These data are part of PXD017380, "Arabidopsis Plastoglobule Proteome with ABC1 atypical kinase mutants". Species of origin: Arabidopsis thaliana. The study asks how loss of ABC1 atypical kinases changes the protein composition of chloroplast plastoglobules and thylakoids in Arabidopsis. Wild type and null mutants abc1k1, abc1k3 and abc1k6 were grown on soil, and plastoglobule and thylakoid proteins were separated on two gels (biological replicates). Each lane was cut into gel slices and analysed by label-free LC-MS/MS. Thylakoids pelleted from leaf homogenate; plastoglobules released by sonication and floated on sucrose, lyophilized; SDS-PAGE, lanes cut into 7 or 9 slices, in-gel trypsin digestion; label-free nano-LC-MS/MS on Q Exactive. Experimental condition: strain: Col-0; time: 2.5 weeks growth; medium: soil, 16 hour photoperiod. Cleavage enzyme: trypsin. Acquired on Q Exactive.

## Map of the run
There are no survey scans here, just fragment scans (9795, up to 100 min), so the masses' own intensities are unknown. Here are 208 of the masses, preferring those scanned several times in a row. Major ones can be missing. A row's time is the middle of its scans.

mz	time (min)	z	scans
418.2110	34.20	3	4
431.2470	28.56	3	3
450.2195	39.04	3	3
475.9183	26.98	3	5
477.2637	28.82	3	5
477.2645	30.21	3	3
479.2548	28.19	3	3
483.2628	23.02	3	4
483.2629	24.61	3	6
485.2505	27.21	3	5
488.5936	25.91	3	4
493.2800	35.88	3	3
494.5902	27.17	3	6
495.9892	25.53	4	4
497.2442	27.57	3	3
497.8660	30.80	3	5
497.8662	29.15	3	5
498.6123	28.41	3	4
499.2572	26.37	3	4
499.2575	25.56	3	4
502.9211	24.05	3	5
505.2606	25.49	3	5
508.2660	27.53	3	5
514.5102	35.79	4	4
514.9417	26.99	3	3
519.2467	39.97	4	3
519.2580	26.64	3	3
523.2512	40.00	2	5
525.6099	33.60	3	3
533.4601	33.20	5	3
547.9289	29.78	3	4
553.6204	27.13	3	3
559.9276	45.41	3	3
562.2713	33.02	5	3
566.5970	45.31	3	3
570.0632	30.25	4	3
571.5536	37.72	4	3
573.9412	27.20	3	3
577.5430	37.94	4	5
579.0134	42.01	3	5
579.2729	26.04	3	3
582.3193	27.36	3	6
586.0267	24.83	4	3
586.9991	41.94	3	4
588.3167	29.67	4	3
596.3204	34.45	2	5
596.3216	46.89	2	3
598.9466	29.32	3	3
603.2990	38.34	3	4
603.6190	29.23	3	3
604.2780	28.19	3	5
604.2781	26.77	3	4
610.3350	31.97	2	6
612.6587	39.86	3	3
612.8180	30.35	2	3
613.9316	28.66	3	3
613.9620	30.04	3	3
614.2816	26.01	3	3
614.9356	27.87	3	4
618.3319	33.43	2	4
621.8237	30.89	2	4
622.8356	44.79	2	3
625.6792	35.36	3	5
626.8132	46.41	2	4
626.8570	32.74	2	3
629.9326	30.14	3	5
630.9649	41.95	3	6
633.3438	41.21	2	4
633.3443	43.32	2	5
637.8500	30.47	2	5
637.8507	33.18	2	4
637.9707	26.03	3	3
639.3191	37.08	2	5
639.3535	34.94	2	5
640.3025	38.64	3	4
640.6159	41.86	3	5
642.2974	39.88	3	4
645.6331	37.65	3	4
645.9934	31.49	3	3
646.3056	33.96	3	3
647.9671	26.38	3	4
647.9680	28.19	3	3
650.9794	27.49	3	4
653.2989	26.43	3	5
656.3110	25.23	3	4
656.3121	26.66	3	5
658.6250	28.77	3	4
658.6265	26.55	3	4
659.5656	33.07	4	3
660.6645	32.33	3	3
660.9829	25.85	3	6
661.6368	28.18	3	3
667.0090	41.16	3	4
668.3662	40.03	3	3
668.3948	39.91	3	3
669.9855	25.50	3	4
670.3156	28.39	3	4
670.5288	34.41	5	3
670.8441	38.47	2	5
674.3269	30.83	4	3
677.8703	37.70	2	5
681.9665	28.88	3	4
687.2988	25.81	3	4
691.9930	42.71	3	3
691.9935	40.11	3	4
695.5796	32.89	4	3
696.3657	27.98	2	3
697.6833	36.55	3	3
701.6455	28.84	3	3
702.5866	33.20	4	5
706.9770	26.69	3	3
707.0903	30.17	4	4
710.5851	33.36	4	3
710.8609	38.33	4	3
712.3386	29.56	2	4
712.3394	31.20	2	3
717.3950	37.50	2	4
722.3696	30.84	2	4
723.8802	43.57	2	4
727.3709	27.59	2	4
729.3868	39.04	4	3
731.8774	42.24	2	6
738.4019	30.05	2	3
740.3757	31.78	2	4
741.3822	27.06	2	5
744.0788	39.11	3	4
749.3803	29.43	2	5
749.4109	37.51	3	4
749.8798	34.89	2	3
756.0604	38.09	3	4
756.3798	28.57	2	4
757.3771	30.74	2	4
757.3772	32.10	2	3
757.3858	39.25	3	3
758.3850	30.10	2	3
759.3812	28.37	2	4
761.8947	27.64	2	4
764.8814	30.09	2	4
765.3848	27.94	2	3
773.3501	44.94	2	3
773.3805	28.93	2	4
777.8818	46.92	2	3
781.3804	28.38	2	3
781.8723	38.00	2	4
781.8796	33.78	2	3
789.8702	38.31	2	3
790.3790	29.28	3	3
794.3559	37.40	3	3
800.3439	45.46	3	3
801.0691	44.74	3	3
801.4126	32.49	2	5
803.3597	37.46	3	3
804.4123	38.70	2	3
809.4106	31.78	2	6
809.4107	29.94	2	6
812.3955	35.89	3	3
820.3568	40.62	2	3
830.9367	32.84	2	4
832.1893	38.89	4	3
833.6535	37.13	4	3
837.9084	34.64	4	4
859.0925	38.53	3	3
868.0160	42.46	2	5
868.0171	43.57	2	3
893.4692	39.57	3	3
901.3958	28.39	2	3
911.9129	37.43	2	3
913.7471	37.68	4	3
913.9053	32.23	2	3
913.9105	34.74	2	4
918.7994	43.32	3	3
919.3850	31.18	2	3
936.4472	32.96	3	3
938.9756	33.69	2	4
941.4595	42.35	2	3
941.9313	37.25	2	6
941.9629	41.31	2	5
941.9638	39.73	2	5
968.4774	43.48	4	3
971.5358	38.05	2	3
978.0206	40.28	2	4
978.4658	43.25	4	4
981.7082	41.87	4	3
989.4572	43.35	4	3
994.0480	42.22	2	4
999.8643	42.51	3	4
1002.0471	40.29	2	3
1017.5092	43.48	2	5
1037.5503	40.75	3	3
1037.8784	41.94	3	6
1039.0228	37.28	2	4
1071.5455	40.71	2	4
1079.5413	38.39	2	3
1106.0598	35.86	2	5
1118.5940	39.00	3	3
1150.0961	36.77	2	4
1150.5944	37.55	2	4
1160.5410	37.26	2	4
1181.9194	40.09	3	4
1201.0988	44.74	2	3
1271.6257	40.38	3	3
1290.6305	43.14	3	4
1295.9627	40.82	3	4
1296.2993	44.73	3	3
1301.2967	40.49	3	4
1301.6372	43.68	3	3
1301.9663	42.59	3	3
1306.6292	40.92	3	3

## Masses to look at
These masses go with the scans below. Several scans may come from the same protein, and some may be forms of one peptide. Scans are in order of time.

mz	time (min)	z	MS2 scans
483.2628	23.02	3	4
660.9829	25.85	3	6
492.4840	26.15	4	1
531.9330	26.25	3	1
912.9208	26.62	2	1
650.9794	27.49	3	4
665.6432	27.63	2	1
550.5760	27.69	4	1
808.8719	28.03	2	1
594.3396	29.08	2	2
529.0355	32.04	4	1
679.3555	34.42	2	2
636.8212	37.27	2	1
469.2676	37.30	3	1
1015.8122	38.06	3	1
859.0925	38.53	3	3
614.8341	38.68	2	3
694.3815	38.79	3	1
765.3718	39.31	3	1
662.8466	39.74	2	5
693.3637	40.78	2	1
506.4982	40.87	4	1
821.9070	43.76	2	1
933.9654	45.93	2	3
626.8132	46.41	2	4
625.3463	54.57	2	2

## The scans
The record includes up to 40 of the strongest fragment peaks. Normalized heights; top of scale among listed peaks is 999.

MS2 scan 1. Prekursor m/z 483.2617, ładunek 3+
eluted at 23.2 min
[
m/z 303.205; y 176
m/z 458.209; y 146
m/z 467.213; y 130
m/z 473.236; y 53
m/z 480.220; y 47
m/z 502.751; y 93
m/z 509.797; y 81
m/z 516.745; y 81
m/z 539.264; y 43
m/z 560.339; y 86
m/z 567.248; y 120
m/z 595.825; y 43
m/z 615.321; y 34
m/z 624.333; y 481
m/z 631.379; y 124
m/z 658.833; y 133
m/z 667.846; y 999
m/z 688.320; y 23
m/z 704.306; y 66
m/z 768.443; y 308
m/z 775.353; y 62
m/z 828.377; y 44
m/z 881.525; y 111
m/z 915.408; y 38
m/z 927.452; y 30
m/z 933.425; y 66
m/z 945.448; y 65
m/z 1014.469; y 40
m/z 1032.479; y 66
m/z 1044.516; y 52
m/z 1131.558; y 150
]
Suggested sequence: LSGGDHIHAGTVVGK
Posterior probability: 99%
Source protein: Ribulose bisphosphate carboxylase large chain (rbcL, O03042)
Peak identities: 303.205: y3; 473.236: b10^2; 509.797: y10^2; 539.264: a6; 560.339: y6; 567.248: b6; 595.825: y12^2; 615.321: y13-H2O^2; 624.333: y13^2; 631.379: y7; 658.833: y14-H2O^2; 667.846: y14^2; 768.443: y8; 881.525: y9; 927.452: b10-H2O; 945.448: b10

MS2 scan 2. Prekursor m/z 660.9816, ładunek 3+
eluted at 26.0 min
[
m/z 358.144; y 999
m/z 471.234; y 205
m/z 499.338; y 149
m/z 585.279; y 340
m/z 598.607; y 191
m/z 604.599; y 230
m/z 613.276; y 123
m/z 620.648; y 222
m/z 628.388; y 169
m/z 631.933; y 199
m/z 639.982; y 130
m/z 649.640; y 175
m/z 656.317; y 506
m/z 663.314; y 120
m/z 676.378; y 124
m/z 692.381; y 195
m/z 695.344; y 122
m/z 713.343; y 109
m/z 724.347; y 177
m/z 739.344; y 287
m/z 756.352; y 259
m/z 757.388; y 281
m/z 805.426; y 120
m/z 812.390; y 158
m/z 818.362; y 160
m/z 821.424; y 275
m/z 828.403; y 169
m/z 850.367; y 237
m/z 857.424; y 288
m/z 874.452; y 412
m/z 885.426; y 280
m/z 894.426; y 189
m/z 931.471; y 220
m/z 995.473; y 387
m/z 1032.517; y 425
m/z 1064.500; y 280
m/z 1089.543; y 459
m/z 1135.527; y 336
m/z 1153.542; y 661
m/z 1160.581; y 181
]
Suggested sequence: GHYLNATAGTC[Propionamide]EEM[Oxidation]IKR
Posterior probability: 45%
Competing matches: GHYLNATAGTC[Propionamide]EEM[Oxidation]LKR [45%]
Mass alone cannot separate the I and L versions.
Source protein: Ribulose bisphosphate carboxylase large chain (rbcL, O03042) (or a close relative)
Peak identities (top candidate): 358.144: b3; 471.234: b4; 499.338: y4-CH4SO; 585.279: b5; 656.317: b6; 663.314: y11^2; 692.381: y5; 739.344: b7-H2O; 812.390: y14^2; 821.424: y6; 828.403: b8; 857.424: a9; 885.426: b9; 931.471: y7-CH4SO; 995.473: y7; 1032.517: y8-CH4SO; 1089.543: y9-CH4SO; 1135.527: y9-H2O; 1153.542: y9; 1160.581: y10-CH4SO

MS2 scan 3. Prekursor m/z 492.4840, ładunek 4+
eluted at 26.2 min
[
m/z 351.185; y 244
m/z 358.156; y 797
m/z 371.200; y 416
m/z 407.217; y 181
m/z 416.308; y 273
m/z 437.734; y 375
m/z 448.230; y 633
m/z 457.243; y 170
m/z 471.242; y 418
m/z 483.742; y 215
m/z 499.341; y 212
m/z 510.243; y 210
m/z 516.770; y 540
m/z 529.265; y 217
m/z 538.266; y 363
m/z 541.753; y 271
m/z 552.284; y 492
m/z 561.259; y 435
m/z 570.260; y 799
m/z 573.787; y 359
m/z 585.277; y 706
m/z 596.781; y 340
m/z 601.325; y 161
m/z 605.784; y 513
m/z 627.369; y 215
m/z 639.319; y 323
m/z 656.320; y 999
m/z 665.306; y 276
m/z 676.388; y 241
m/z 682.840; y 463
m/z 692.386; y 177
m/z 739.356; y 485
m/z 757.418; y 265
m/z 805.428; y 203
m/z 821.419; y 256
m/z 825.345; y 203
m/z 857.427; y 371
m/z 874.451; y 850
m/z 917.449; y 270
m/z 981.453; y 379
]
Suggested sequence: GHYLNATAGTC[Carbamidomethyl]EEM[Oxidation]IKR
Posterior probability: 50%
Competing matches: GHYLNATAGTC[Carbamidomethyl]EEM[Oxidation]LKR [50%]
Mass alone cannot separate the I and L versions.
Source protein: Ribulose bisphosphate carboxylase large chain (rbcL, O03042) (or a close relative)
Peak identities (top candidate): 358.156: b3; 471.242: b4; 538.266: y9-CH4SO^2; 541.753: y8^2; 561.259: y9-H2O^2; 570.260: y9^2; 573.787: y10-CH4SO^2; 585.277: b5; 596.781: y10-H2O^2; 605.784: y10^2; 656.320: b6; 692.386: y5; 739.356: b7-H2O; 757.418: y6-CH4SO; 821.419: y6; 917.449: y7-CH4SO; 981.453: y7

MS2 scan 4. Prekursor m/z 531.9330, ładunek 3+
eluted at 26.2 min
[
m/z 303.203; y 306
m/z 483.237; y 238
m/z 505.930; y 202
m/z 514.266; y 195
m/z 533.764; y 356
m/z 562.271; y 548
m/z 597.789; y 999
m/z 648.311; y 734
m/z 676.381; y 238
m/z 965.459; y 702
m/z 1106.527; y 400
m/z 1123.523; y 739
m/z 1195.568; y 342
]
Suggested sequence: LNATAGTC[Carbamidomethyl]EEMIKR
Posterior probability: 45%
Competing matches: LNATAGTC[Carbamidomethyl]EEMLKR [45%]
Mass alone cannot separate the I and L versions.
Source protein: Ribulose bisphosphate carboxylase large chain (rbcL, O03042) (or a close relative)
Peak identities (top candidate): 483.237: y7^2; 533.764: y8^2; 562.271: y9^2; 597.789: y10^2; 648.311: y11^2; 676.381: y5; 965.459: y7; 1106.527: y9-NH3; 1123.523: y9

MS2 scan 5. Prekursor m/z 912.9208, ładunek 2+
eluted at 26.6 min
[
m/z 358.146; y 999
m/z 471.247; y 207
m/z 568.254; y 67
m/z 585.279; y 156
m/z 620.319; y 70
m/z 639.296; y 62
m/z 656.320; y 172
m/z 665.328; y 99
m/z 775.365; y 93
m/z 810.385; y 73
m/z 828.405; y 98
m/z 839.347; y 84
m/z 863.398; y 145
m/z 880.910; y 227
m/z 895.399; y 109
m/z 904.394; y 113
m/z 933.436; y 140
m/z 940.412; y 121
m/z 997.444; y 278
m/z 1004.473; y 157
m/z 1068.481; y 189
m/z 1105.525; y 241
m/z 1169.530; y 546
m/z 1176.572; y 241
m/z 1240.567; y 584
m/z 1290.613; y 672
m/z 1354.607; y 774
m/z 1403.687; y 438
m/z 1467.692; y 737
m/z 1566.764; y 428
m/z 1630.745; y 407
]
Suggested sequence: GHYLNATAGTC[Propionamide]EEM[Oxidation]IK
Posterior probability: 35%
Competing matches: GHYLNATAGTC[Propionamide]EEM[Oxidation]LK [35%]
Mass alone cannot separate the I and L versions.
Source protein: Ribulose bisphosphate carboxylase large chain (rbcL, O03042) (or a close relative), if the peptide is right
Peak identities (top candidate): 358.146: b3; 471.247: b4; 568.254: b5-NH3; 585.279: b5; 639.296: b6-NH3; 656.320: b6; 665.328: y5; 775.365: y6-CH4SO; 810.385: b8-H2O; 828.405: b8; 904.394: prec-NH3^2; 933.436: y8-CH4SO; 940.412: y7; 997.444: y8; 1004.473: y9-CH4SO; 1068.481: y9; 1105.525: y10-CH4SO; 1169.530: y10; 1176.572: y11-CH4SO; 1240.567: y11; 1290.613: y12-CH4SO; 1354.607: y12; 1403.687: y13-CH4SO; 1467.692: y13; 1566.764: y14-CH4SO; 1630.745: y14

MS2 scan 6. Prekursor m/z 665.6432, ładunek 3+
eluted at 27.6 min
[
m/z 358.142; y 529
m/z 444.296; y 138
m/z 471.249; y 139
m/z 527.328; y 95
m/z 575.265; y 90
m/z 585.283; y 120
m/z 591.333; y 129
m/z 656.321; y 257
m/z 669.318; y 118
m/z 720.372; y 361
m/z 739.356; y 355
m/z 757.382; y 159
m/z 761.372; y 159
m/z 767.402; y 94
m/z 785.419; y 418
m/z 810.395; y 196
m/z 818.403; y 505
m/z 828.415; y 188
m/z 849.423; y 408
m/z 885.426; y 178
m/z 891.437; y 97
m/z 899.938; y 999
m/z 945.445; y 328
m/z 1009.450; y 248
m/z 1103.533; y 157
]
Suggested sequence: GHYLNATAGTC[Carbamidomethyl]EEM[Oxidation]IK[Formyl]R
Posterior probability: 45%
Competing matches: GHYLNATAGTC[Carbamidomethyl]EEM[Oxidation]LK[Formyl]R [45%]
Mass alone cannot separate the I and L versions.
Source protein: Ribulose bisphosphate carboxylase large chain (rbcL, O03042) (or a close relative)
Peak identities (top candidate): 444.296: y3; 575.265: y9-H2O^2; 585.283: b5; 591.333: y4; 656.321: b6; 720.372: y5; 739.356: b7-H2O; 785.419: y6-CH4SO; 810.395: b8-H2O; 828.415: b8; 849.423: y6; 885.426: b9; 1009.450: y7

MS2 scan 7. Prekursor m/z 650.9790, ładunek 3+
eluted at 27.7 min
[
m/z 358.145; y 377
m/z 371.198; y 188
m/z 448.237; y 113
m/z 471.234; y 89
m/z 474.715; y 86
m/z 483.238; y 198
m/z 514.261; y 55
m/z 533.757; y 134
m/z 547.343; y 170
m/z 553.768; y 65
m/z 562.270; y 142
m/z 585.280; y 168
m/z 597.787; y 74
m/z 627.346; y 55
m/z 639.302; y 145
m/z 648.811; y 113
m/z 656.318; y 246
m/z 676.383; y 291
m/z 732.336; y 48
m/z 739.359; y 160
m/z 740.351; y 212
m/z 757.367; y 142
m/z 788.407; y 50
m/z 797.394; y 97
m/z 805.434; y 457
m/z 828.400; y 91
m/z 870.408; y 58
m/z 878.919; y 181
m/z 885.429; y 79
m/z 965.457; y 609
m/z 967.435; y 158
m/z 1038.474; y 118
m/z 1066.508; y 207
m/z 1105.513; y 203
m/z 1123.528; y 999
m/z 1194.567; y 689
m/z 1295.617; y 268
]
Suggested sequence: GHYLNATAGTC[Carbamidomethyl]EEMIKR
Posterior probability: 50%
Competing matches: GHYLNATAGTC[Carbamidomethyl]EEMLKR [50%]
Mass alone cannot separate the I and L versions.
Source protein: Ribulose bisphosphate carboxylase large chain (rbcL, O03042) (or a close relative)
Peak identities (top candidate): 471.234: b4; 474.715: y7-NH3^2; 483.238: y7^2; 533.757: y8^2; 547.343: y4; 562.270: y9^2; 585.280: b5; 597.787: y10^2; 639.302: y11-H2O^2; 656.318: b6; 676.383: y5; 732.336: y13-NH3^2; 739.359: b7-H2O; 757.367: b7; 788.407: y6-NH3; 797.394: y14^2; 805.434: y6; 828.400: b8; 870.408: y15-NH3^2; 878.919: y15^2; 885.429: b9; 965.457: y7; 1066.508: y8; 1105.513: y9-H2O; 1123.528: y9; 1194.567: y10; 1295.617: y11

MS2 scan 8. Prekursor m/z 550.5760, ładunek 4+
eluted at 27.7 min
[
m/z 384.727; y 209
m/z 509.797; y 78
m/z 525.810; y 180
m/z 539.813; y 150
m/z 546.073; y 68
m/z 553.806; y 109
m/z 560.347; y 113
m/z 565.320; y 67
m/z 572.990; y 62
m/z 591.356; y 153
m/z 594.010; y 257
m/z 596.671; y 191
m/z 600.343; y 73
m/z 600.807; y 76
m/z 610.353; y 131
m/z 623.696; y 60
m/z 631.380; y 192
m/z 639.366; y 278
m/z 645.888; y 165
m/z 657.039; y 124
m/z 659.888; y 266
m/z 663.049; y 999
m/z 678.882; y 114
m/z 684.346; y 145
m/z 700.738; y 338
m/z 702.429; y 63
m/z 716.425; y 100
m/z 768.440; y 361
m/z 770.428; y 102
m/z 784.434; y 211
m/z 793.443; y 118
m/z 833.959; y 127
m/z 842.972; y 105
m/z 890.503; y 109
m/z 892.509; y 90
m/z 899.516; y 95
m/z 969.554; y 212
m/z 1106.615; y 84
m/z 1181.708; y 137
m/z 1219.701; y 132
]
Compared with scan 1, this peptide measures about 751.51 Da heavier. The peaks in common include that scan's y6, y7, y8 and y10^2.
Suggested sequence: VLAKALRLSGGDHIHAGTVVGK
Posterior probability: 99%
Source protein: Ribulose bisphosphate carboxylase large chain (rbcL, O03042)
Peak identities: 384.727: y8^2; 509.797: y10^2; 525.810: y21^4; 546.073: prec-H2O^4; 560.347: y6; 572.990: y17^3; 591.356: b12^2; 596.671: y18^3; 631.380: y7; 639.366: y19^3; 659.888: b13^2; 663.049: y20^3; 700.738: y21^3; 716.425: b14^2; 768.440: y8; 793.443: y16-H2O^2; 890.503: b18-H2O^2; 899.516: b18^2; 1181.708: b12

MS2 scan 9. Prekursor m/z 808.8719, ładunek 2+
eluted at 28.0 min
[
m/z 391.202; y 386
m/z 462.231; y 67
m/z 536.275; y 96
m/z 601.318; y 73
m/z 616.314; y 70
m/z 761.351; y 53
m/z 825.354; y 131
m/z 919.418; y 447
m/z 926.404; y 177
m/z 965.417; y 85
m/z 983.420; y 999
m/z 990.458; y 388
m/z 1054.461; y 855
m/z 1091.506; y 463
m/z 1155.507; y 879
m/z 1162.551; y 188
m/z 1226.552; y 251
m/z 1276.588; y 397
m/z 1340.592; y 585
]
Suggested sequence: YLNATAGTC[Carbamidomethyl]EEM[Oxidation]IK
Posterior probability: 50%
Competing matches: YLNATAGTC[Carbamidomethyl]EEM[Oxidation]LK [50%]
Mass alone cannot separate the I and L versions.
Source protein: Ribulose bisphosphate carboxylase large chain (rbcL, O03042) (or a close relative)
Peak identities (top candidate): 391.202: b3; 462.231: b4; 536.275: y4; 616.314: b6-H2O; 761.351: y6-CH4SO; 825.354: y6; 926.404: y7; 965.417: y8-H2O; 983.420: y8; 990.458: y9-CH4SO; 1054.461: y9; 1091.506: y10-CH4SO; 1155.507: y10; 1162.551: y11-CH4SO; 1226.552: y11; 1276.588: y12-CH4SO; 1340.592: y12

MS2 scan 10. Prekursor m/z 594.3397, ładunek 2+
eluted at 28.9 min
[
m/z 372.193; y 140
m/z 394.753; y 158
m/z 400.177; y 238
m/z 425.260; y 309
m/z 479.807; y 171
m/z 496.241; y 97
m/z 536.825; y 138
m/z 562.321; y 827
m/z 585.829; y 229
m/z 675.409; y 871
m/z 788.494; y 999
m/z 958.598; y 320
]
Suggested sequence: DNGLLLHIHR
Posterior probability: 99%
Source protein: Ribulose bisphosphate carboxylase large chain (rbcL, O03042)
Peak identities: 394.753: y6^2; 400.177: b4; 425.260: y3; 479.807: y8^2; 496.241: b5-NH3; 536.825: y9^2; 562.321: y4; 585.829: prec-NH3^2; 675.409: y5; 788.494: y6; 958.598: y8

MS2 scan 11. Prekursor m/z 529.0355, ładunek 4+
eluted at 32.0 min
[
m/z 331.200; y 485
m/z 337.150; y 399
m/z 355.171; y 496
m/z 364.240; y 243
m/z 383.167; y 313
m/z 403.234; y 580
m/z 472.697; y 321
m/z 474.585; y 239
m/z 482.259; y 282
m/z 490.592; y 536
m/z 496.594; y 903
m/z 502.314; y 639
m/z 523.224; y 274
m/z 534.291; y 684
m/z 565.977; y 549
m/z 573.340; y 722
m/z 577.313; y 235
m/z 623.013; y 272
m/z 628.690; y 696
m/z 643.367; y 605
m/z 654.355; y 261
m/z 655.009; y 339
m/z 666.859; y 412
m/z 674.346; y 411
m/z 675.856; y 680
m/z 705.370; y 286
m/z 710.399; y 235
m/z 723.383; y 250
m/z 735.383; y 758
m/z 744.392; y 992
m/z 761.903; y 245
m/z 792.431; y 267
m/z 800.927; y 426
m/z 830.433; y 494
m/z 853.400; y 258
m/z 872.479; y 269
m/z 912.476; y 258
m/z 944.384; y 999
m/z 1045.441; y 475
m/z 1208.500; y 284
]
Suggested sequence: DNGLLLHIHRAM[Dioxidation]HAVIDR
Posterior probability: 30%
Source protein: Ribulose bisphosphate carboxylase large chain (rbcL, O03042), if the peptide is right
Peak identities: 403.234: y3; 496.594: y12^3; 534.291: y13^3; 573.340: y5; 628.690: y16^3; 666.859: y11-H2O^2; 675.856: y11^2; 710.399: y6; 735.383: y12-H2O^2; 744.392: y12^2; 761.903: b13-H2O^2; 792.431: y13-NH3^2; 800.927: y13^2; 912.476: b16^2

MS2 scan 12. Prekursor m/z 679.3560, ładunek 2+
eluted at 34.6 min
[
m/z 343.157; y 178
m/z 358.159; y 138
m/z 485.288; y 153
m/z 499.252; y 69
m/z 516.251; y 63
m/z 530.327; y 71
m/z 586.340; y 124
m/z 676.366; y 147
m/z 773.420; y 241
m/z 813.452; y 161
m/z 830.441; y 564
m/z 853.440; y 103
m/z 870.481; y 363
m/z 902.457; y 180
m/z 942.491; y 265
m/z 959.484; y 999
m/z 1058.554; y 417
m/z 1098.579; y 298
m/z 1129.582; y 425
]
Suggested sequence: DLAVEGNEIIRE
Posterior probability: 99%
Source protein: Ribulose bisphosphate carboxylase large chain (rbcL, O03042)
Peak identities: 530.327: y4; 773.420: y6; 830.441: y7; 959.484: y8; 1058.554: y9; 1129.582: y10

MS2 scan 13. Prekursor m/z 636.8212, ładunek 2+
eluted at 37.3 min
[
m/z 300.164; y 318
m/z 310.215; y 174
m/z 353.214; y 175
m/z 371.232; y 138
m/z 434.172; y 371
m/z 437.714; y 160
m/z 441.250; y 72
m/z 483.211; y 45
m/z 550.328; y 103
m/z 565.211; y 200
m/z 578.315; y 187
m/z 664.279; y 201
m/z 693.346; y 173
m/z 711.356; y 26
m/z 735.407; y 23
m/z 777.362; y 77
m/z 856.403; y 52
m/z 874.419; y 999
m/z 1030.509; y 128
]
Suggested sequence: ELGVPIVMHDY
Posterior probability: 99%
Source protein: Ribulose bisphosphate carboxylase large chain (rbcL, O03042) (or a close relative)
Peak identities: 310.215: internal-VPI; 434.172: y3; 437.714: y7^2; 565.211: y4; 578.315: internal-PIVMH; 664.279: y5; 693.346: internal-PIVMHD; 777.362: y6; 856.403: y7-H2O; 874.419: y7; 1030.509: y9

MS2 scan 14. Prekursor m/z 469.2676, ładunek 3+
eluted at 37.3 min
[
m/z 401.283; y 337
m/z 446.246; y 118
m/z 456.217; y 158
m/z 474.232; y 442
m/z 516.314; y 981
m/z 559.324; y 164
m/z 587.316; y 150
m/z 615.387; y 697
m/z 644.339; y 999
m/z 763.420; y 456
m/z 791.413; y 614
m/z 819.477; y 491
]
Suggested sequence: RESTLGFVDLLR
Posterior probability: 99%
Source protein: Ribulose bisphosphate carboxylase large chain (rbcL, O03042)
Peak identities: 401.283: y3; 456.217: b4-H2O; 474.232: b4; 516.314: y4; 559.324: a5; 587.316: b5; 615.387: y5; 644.339: b6; 791.413: b7; 819.477: y7

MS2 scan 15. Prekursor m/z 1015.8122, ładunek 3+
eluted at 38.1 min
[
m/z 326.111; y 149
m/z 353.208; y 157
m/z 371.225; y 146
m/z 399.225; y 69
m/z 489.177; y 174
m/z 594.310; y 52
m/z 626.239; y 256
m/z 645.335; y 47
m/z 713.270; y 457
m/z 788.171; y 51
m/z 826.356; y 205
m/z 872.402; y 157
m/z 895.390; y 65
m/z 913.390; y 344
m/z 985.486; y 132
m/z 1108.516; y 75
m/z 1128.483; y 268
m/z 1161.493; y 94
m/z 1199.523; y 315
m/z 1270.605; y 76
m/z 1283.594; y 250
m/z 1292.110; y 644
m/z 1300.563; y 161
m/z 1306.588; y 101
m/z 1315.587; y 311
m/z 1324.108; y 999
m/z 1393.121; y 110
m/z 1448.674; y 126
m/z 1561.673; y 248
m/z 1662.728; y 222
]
Suggested sequence: ELGVPIVM[Oxidation]HDYLTGGFTANTSLSHYC[Trioxidation]R
Posterior probability: 60%
Competing matches: ELGVP[Oxidation]IVMHDYLTGGFTANTSLSHYC[Trioxidation]R [20%]; ELGVPIVMH[Oxidation]DYLTGGFTANTSLSHYC[Trioxidation]R [5%]
Same sequence; the site is what is uncertain.
Source protein: Ribulose bisphosphate carboxylase large chain (rbcL, O03042)
Peak identities (top candidate): 326.111: y2; 399.225: b4; 489.177: y3; 594.310: internal-PIVM[Oxidation]H; 626.239: y4; 713.270: y5; 826.356: y6; 913.390: y7; 1128.483: y9; 1199.523: y10; 1270.605: b11; 1292.110: y23-CH4SO^2; 1300.563: y11; 1315.587: y23-NH3^2; 1324.108: y23^2; 1561.673: y14; 1662.728: y15

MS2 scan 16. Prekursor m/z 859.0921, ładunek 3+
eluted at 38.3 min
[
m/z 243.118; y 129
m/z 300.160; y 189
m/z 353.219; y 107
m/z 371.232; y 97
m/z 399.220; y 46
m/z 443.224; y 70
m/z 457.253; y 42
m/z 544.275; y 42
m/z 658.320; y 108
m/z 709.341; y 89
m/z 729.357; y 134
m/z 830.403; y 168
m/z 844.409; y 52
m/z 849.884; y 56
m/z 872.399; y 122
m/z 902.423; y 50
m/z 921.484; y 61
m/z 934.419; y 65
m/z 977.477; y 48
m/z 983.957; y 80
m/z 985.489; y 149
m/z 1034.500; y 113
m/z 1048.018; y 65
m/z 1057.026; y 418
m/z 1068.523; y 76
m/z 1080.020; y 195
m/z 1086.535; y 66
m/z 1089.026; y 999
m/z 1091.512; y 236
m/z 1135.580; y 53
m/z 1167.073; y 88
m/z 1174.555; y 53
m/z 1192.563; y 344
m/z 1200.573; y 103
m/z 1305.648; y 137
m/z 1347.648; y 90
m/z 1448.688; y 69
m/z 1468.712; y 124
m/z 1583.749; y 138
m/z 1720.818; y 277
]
Suggested sequence: ELGVPIVM[Oxidation]HDYLTGGFTANTSLSH
Posterior probability: 90%
Competing matches: ELGVPIVMH[Oxidation]DYLTGGFTANTSLSH [10%]
Same sequence; the site is what is uncertain.
Source protein: Ribulose bisphosphate carboxylase large chain (rbcL, O03042)
Peak identities (top candidate): 300.160: b3; 371.232: a4; 399.220: b4; 443.224: y4; 457.253: internal-PIVM[Oxidation]; 544.275: y5; 658.320: y6; 709.341: internal-PIVM[Oxidation]HD; 729.357: y7; 830.403: y8; 902.423: y17-CH4SO^2; 934.419: y17^2; 977.477: y9; 983.957: y18^2; 1034.500: y10; 1057.026: y20-CH4SO^2; 1080.020: y20-H2O^2; 1089.026: y20^2; 1091.512: y11; 1167.073: b22^2; 1174.555: y12-H2O; 1192.563: y12; 1305.648: y13; 1468.712: y14; 1583.749: y15; 1720.818: y16

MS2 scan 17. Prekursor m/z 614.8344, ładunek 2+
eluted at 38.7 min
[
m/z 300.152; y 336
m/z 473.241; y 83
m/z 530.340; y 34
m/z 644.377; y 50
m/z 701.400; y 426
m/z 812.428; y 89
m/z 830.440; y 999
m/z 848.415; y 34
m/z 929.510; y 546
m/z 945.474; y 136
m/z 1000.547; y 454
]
Relative to scan 12, the neutral mass is about 129.04 Da lighter. Shifted by that mass: scan 12's y6 to 644.377 (y5 here), y7 to 701.400 (y6 here), y8 to 830.440 (y7 here), y9 to 929.510 (y8 here), y10 to 1000.547 (y9 here).
Suggested sequence: DLAVEGNEIIR
Posterior probability: 99%
Source protein: Ribulose bisphosphate carboxylase large chain (rbcL, O03042)
Peak identities: 644.377: y5; 701.400: y6; 812.428: y7-H2O; 830.440: y7; 929.510: y8; 1000.547: y9

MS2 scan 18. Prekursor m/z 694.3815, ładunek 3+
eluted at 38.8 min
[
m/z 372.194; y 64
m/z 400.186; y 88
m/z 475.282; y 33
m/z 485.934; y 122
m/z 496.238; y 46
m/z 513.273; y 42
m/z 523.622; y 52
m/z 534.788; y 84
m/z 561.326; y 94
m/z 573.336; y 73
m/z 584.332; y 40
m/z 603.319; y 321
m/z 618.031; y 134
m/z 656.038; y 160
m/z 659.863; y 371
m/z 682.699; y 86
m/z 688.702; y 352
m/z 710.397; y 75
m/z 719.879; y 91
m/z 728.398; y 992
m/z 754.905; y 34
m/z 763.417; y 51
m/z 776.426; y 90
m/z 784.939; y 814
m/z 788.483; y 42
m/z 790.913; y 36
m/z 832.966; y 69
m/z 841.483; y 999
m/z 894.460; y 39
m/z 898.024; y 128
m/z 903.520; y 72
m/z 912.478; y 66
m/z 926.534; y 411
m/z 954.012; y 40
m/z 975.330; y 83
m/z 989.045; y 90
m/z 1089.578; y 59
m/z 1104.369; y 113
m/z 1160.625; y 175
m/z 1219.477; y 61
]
Against scan 10, the neutral mass is about 893.46 Da heavier. Recurring here: that scan's b4. Moved by the same mass, divided by the ion's charge: scan 10's y6^2 to 841.483 (y14^2 here), y8^2 to 926.534 (y16^2 here).
Suggested sequence: DNGLLLHIHRAMHAVIDR
Posterior probability: 99%
Source protein: Ribulose bisphosphate carboxylase large chain (rbcL, O03042)
Peak identities: 400.186: b4; 496.238: b5-NH3; 513.273: b5; 534.788: y9^2; 573.336: y5; 603.319: y10^2; 656.038: y17^3; 659.863: y11^2; 688.702: prec-NH3^3; 710.397: y6; 719.879: y12-NH3^2; 728.398: y12^2; 754.905: b13^2; 763.417: b7; 776.426: y13-NH3^2; 784.939: y13^2; 832.966: y14-NH3^2; 841.483: y14^2; 894.460: y8-H2O; 898.024: y15^2; 912.478: y8; 926.534: y16^2; 954.012: b17^2

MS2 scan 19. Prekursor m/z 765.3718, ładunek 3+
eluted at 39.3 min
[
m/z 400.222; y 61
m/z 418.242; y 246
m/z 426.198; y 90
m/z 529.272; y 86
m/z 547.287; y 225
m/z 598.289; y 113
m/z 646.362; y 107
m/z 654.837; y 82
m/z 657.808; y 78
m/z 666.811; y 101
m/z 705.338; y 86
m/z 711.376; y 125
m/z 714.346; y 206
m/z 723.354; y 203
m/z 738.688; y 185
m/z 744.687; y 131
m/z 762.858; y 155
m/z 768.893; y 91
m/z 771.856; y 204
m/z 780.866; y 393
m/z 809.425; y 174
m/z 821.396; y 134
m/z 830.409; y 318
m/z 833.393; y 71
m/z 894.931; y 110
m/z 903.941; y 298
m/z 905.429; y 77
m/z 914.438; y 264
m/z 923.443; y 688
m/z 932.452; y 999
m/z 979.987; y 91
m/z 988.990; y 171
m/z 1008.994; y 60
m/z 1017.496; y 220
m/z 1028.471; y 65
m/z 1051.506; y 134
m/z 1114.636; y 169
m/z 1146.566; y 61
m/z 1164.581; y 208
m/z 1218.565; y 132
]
Suggested sequence: ESTLGFVDLLRDDYVEKDR + an aluminium ion in place of three protons (+23.958 Da) (site open)
Posterior probability: 90%
Source protein: Ribulose bisphosphate carboxylase large chain (rbcL, O03042)
Peak identities: 400.222: y3-H2O; 418.242: y3; 529.272: y4-H2O; 547.287: y4; 646.362: y5; 657.808: y10-H2O^2; 666.811: y10^2; 714.346: y11-H2O^2; 723.354: y11^2; 771.856: y12-H2O^2; 780.866: y12^2; 809.425: y6; 821.396: y13-H2O^2; 830.409: y13^2; 894.931: y14-H2O^2; 903.941: y14^2; 923.443: y15-H2O^2; 932.452: y15^2; 979.987: y16-H2O^2; 988.990: y16^2; 1051.506: b18-H2O^2

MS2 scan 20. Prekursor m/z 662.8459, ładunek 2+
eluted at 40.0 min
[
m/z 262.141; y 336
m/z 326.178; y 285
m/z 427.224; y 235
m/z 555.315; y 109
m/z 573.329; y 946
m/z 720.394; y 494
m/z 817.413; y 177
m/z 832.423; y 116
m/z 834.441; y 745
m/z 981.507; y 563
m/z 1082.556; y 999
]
Suggested sequence: EITFNFPTIDK
Posterior probability: 99%
Source protein: Ribulose bisphosphate carboxylase large chain (rbcL, O03042)
Peak identities: 262.141: y2; 555.315: y5-H2O; 573.329: y5; 720.394: y6; 817.413: y7-NH3; 834.441: y7; 981.507: y8; 1082.556: y9

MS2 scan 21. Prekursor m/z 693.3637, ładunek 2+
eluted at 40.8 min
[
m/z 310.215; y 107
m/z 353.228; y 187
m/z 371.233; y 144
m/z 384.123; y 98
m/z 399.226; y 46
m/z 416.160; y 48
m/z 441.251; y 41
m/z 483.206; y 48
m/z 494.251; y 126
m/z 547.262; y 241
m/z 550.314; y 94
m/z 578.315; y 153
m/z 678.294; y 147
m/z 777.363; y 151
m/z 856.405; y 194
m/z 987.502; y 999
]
Relative to scan 13, the neutral mass is about 113.09 Da heavier. Moved by the same mass, divided by the ion's charge: that scan's y4 to 678.294 (y5 here), y5 to 777.363 (y6 here), y7 to 987.502 (y8 here), y7^2 to 494.251 (y8^2 here).
Suggested sequence: ELGVPIVMHDYL
Posterior probability: 90%
Source protein: Ribulose bisphosphate carboxylase large chain (rbcL, O03042) (or a close relative)
Peak identities: 310.215: internal-VPI; 371.233: a4; 399.226: b4; 416.160: internal-HDY; 483.206: internal-VMHD; 494.251: y8^2; 578.315: internal-PIVMH; 678.294: y5; 777.363: y6; 987.502: y8

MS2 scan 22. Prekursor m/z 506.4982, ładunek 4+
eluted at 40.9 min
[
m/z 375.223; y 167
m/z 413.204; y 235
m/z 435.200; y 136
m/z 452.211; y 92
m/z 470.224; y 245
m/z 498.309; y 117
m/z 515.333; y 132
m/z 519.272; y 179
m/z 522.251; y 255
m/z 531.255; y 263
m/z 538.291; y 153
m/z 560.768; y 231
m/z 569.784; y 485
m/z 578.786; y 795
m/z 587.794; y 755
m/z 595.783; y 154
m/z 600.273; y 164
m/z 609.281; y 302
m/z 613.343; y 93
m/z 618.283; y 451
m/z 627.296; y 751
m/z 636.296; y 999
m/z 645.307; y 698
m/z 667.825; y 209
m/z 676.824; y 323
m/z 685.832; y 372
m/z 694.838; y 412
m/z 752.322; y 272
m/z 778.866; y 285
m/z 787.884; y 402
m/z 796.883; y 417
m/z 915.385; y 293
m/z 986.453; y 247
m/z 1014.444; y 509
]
Relative to scan 19, this peptide measures about 271.13 Da lighter. Shifted by that mass, divided by the ion's charge: scan 19's y5 to 375.223 (y3 here), y6 to 538.291 (y4 here), y10^2 to 531.255 (y8^2 here), y11^2 to 587.794 (y9^2 here), y12^2 to 645.307 (y10^2 here).
Suggested sequence: ESTLGFVDLLRDDYVEK + an aluminium ion in place of three protons (+23.958 Da) (site open)
Posterior probability: 90%
Source protein: Ribulose bisphosphate carboxylase large chain (rbcL, O03042)
Peak identities: 375.223: y3; 413.204: b4-H2O; 470.224: b5-H2O; 498.309: internal-DLLR; 522.251: y8-H2O^2; 531.255: y8^2; 538.291: y4; 578.786: y9-H2O^2; 587.794: y9^2; 636.296: y5-NH3; 645.307: y10^2; 676.824: b12-H2O^2; 685.832: b12^2; 694.838: y11^2; 787.884: y13-H2O^2; 796.883: y13^2

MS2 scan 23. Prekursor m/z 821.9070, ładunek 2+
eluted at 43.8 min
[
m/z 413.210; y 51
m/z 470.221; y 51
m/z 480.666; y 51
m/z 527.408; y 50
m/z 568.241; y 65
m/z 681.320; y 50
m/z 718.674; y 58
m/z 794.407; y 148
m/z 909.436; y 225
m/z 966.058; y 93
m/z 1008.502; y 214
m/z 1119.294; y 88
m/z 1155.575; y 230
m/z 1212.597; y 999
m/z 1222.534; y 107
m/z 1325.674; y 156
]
Suggested sequence: ESTLGFVDLLRDDY
Posterior probability: 99%
Source protein: Ribulose bisphosphate carboxylase large chain (rbcL, O03042)
Peak identities: 413.210: b4-H2O; 470.221: b5-H2O; 568.241: y4; 681.320: y5; 794.407: y6; 909.436: y7; 1008.502: y8; 1155.575: y9; 1212.597: y10; 1325.674: y11

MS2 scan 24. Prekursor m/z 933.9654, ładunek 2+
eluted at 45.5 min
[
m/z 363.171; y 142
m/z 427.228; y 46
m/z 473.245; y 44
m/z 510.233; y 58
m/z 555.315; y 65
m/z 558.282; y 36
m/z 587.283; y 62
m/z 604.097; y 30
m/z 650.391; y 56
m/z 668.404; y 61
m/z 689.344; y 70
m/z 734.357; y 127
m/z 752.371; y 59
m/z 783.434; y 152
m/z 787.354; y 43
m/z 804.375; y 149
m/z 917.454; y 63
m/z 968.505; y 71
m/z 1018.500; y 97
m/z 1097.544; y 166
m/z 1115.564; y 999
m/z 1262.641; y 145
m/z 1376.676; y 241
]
Compared with scan 20, this peptide measures about 542.24 Da heavier. Moved by the same mass: scan 20's y2 to 804.375 (y7 here), y5 to 1115.564 (y10 here), y6 to 1262.641 (y11 here), y7 to 1376.676 (y12 here).
Suggested sequence: EITFNFPTIDKLDGQE
Posterior probability: 90%
Source protein: Ribulose bisphosphate carboxylase large chain (rbcL, O03042)
Peak identities: 473.245: b4-H2O; 510.233: internal-TFNF; 555.315: internal-PTIDK; 558.282: y10^2; 587.283: b5-H2O; 689.344: y6; 734.357: b6-H2O; 752.371: b6; 787.354: y7-NH3; 804.375: y7; 917.454: y8; 1018.500: y9; 1097.544: y10-H2O; 1115.564: y10; 1262.641: y11; 1376.676: y12

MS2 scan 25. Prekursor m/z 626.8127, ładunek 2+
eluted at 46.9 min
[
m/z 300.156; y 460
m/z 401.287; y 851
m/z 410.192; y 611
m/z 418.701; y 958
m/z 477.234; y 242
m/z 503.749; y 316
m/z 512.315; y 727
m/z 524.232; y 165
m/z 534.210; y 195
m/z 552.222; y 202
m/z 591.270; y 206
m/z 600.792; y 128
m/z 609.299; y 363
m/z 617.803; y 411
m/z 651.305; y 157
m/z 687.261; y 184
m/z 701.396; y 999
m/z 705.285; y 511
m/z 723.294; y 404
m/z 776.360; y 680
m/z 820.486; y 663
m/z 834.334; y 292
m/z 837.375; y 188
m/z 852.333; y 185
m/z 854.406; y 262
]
Suggested sequence: DLAVEGNEIIR and an aluminium ion in place of three protons (+23.958 Da), position not fixed by the fragments
Posterior probability: 90%
Source protein: Ribulose bisphosphate carboxylase large chain (rbcL, O03042)
Peak identities: 300.156: b3; 401.287: y3; 418.701: y7-H2O^2; 477.234: y8^2; 503.749: y9-H2O^2; 512.315: y4-H2O; 524.232: a5; 534.210: b5-H2O; 552.222: b5; 617.803: prec-H2O^2; 701.396: y6; 705.285: b7-H2O; 723.294: b7; 834.334: b8-H2O; 837.375: y7-NH3; 852.333: b8; 854.406: y7

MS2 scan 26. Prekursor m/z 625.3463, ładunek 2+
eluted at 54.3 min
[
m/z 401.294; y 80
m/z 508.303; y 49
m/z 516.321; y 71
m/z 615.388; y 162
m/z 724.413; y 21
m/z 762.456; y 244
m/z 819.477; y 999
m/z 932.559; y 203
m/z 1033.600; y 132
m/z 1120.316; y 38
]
Against scan 14, the neutral mass is about 156.10 Da lighter. The peaks in common include that scan's y4, y5 and y7.
Suggested sequence: ESTLGFVDLLR
Posterior probability: 99%
Source protein: Ribulose bisphosphate carboxylase large chain (rbcL, O03042)
Peak identities: 401.294: y3; 508.303: y9-H2O^2; 516.321: y4; 615.388: y5; 762.456: y6; 819.477: y7; 932.559: y8; 1033.600: y9

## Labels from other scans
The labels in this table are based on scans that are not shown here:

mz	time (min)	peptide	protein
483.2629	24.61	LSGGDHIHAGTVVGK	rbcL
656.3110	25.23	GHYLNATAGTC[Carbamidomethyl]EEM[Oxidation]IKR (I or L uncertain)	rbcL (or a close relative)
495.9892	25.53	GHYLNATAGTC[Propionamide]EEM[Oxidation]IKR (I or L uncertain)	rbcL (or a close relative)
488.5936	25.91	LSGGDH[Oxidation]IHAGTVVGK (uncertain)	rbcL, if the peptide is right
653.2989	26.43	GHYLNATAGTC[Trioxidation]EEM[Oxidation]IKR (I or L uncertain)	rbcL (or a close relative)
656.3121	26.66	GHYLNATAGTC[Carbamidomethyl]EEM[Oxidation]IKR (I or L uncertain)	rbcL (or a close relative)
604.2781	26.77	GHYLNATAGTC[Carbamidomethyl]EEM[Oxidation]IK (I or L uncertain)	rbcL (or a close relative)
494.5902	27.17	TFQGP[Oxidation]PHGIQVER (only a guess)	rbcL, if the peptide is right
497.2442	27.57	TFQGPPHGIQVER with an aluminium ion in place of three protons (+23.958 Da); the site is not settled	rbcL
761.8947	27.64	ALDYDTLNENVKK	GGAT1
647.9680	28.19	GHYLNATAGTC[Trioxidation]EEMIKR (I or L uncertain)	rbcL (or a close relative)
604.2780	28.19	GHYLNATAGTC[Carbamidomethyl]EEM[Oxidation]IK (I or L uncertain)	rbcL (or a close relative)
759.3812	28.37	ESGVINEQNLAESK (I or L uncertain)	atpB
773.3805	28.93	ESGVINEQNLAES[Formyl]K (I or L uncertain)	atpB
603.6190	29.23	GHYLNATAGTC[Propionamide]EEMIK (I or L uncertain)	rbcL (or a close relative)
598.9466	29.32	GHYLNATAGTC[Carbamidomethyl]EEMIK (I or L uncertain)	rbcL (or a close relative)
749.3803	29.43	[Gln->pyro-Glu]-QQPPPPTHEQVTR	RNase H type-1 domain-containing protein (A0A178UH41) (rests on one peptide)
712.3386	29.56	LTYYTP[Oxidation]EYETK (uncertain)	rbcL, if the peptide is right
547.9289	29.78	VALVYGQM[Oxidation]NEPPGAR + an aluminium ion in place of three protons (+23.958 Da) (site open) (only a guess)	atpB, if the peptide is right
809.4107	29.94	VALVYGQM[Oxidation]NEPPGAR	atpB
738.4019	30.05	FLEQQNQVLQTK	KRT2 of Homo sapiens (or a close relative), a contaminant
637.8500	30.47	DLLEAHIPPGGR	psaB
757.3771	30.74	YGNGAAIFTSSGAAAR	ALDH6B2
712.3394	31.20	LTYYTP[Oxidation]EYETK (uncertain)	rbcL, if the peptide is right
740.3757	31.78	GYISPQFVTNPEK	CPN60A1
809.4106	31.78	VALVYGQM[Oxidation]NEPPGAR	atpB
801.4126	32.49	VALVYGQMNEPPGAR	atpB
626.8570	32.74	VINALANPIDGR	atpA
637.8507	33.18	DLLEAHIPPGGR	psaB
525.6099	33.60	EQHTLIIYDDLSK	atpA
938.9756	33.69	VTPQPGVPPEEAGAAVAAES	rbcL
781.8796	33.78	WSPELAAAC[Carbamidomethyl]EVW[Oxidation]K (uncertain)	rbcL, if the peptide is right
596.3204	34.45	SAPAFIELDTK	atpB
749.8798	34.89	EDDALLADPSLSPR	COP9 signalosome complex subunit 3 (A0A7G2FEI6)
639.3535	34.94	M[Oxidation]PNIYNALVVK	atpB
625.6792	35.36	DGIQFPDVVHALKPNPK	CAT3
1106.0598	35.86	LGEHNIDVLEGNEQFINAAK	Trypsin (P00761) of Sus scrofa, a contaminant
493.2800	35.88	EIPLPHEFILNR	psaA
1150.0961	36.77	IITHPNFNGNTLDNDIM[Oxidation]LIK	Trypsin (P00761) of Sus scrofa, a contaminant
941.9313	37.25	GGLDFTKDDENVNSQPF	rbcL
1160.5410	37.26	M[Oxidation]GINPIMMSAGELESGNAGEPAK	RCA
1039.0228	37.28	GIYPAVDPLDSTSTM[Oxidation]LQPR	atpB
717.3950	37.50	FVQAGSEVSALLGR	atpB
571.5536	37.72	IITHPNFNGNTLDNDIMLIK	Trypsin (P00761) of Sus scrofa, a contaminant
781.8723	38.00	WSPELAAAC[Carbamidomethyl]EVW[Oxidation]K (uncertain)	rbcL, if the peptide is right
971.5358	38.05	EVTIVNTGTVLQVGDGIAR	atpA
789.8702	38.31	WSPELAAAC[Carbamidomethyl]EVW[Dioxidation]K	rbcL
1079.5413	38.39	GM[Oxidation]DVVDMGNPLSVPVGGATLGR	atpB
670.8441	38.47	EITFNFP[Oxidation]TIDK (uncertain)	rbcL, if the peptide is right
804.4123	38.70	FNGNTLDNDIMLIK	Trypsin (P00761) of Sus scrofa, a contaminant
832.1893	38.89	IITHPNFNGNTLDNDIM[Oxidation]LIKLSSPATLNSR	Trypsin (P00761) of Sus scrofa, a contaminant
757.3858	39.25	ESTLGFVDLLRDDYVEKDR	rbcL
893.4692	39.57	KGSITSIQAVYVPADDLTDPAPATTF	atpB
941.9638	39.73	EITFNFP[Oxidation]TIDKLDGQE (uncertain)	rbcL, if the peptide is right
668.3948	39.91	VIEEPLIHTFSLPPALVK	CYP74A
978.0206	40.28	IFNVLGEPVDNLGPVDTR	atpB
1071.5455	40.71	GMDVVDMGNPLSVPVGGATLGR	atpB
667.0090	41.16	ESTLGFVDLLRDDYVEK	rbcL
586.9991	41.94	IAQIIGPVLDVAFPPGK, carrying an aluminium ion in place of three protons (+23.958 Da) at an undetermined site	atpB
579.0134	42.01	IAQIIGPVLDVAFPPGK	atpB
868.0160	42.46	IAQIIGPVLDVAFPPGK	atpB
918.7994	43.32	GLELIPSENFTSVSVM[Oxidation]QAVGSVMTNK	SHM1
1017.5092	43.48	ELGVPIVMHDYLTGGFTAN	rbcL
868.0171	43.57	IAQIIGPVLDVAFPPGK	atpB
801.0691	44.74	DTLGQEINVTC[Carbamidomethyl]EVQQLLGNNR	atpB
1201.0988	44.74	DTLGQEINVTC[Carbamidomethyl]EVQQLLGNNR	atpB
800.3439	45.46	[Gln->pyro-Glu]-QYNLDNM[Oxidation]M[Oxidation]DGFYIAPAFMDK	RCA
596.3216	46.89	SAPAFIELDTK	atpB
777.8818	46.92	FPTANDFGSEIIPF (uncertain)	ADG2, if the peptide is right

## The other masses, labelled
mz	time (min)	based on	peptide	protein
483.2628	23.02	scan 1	LSGGDHIHAGTVVGK	rbcL
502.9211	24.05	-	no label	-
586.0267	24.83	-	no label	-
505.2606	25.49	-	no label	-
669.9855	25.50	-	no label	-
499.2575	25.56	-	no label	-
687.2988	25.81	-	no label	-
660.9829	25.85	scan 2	GHYLNATAGTC[Propionamide]EEM[Oxidation]IKR (I or L uncertain)	rbcL (or a close relative)
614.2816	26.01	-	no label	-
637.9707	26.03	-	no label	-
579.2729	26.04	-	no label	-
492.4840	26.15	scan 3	GHYLNATAGTC[Carbamidomethyl]EEM[Oxidation]IKR (I or L uncertain)	rbcL (or a close relative)
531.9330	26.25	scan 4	LNATAGTC[Carbamidomethyl]EEMIKR (I or L uncertain)	rbcL (or a close relative)
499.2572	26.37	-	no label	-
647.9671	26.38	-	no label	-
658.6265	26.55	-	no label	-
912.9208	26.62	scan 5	GHYLNATAGTC[Propionamide]EEM[Oxidation]IK (only a guess)	rbcL (or a close relative), if the peptide is right
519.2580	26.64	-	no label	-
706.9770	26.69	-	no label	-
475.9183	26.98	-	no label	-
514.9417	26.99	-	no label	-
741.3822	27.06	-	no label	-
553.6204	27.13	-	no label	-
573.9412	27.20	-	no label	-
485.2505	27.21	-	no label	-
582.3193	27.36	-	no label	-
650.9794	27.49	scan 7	GHYLNATAGTC[Carbamidomethyl]EEMIKR (I or L uncertain)	rbcL (or a close relative)
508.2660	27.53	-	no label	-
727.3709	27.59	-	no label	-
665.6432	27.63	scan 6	GHYLNATAGTC[Carbamidomethyl]EEM[Oxidation]IK[Formyl]R (I or L uncertain)	rbcL (or a close relative)
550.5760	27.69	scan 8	VLAKALRLSGGDHIHAGTVVGK	rbcL
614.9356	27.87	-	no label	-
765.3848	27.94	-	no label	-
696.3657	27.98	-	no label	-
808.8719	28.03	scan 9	YLNATAGTC[Carbamidomethyl]EEM[Oxidation]IK (I or L uncertain)	rbcL (or a close relative)
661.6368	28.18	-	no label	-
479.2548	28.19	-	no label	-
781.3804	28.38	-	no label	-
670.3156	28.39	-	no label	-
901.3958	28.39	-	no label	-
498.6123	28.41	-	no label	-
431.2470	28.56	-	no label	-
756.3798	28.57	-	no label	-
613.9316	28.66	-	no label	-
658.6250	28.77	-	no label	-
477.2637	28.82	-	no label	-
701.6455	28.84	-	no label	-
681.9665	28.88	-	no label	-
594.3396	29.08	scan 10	DNGLLLHIHR	rbcL
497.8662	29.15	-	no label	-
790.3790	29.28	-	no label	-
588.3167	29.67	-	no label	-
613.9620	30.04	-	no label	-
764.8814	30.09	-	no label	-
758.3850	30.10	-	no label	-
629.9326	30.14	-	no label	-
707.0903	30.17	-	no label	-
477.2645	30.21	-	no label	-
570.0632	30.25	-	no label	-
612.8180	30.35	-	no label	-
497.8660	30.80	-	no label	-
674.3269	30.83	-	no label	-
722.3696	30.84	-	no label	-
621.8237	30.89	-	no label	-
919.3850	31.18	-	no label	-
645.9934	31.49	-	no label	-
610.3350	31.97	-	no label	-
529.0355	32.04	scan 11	DNGLLLHIHRAM[Dioxidation]HAVIDR (only a guess)	rbcL, if the peptide is right
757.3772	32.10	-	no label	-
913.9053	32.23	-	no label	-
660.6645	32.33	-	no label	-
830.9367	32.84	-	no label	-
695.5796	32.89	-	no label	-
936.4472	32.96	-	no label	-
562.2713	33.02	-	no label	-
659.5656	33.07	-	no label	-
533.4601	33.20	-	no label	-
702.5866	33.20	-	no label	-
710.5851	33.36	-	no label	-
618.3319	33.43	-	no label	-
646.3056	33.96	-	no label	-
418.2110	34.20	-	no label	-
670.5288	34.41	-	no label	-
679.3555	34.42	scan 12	DLAVEGNEIIRE	rbcL
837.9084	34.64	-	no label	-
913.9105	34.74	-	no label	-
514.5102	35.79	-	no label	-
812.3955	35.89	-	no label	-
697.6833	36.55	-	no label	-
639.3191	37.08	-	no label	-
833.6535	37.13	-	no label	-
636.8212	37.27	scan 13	ELGVPIVMHDY	rbcL (or a close relative)
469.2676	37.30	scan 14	RESTLGFVDLLR	rbcL
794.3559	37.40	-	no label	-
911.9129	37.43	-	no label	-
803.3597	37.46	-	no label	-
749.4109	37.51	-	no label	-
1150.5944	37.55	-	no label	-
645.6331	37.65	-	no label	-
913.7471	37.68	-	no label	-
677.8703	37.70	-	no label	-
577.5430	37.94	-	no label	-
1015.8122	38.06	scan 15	ELGVPIVM[Oxidation]HDYLTGGFTANTSLSHYC[Trioxidation]R (site uncertain)	rbcL
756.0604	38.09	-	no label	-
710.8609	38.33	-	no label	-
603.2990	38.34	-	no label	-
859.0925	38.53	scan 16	ELGVPIVM[Oxidation]HDYLTGGFTANTSLSH (site uncertain)	rbcL
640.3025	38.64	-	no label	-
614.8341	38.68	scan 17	DLAVEGNEIIR	rbcL
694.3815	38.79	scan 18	DNGLLLHIHRAMHAVIDR	rbcL
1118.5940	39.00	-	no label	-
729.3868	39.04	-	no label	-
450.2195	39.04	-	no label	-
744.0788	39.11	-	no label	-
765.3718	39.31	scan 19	ESTLGFVDLLRDDYVEKDR plus an aluminium ion in place of three protons (+23.958 Da), site not determined	rbcL
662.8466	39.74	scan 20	EITFNFPTIDK	rbcL
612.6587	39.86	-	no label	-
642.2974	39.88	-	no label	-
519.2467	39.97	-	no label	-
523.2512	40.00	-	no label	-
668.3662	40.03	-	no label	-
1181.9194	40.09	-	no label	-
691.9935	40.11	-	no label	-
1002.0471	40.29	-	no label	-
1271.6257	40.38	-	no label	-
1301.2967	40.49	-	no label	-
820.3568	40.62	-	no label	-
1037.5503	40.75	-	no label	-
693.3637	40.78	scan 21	ELGVPIVMHDYL	rbcL (or a close relative)
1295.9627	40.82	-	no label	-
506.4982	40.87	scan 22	ESTLGFVDLLRDDYVEK with an aluminium ion in place of three protons (+23.958 Da); the site is not settled	rbcL
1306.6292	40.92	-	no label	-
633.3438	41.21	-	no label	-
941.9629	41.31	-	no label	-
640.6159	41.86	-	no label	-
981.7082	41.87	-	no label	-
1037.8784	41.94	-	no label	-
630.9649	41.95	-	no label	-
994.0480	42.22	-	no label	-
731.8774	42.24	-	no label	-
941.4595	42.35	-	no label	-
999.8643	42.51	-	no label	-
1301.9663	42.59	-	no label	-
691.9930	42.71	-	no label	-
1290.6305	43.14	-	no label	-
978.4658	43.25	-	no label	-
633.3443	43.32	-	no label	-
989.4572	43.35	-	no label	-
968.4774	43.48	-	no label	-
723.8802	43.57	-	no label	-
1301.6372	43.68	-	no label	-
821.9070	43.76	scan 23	ESTLGFVDLLRDDY	rbcL
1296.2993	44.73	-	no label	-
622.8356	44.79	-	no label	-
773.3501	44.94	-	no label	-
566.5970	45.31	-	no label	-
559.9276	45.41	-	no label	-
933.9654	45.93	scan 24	EITFNFPTIDKLDGQE	rbcL
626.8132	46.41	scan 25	DLAVEGNEIIR with an aluminium ion in place of three protons (+23.958 Da); the site is not settled	rbcL
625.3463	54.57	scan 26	ESTLGFVDLLR	rbcL

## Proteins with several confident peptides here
- Scans 1, 2, 3, 4, 6, 7, 8, 9, 10, 12, 13, 14, 15, 16, 17, 18, 19, 20, 21, 22, 23, 24, 25 and 26: 20 peptides of Ribulose bisphosphate carboxylase large chain (rbcL, O03042). These scans cover residues 237-253, 259-303, 313-334, 339-358, 436-447 and 464-479 of its 479 residues. 5 of the peptides could also come from a close relative. Scans 5 and 11 may belong here too.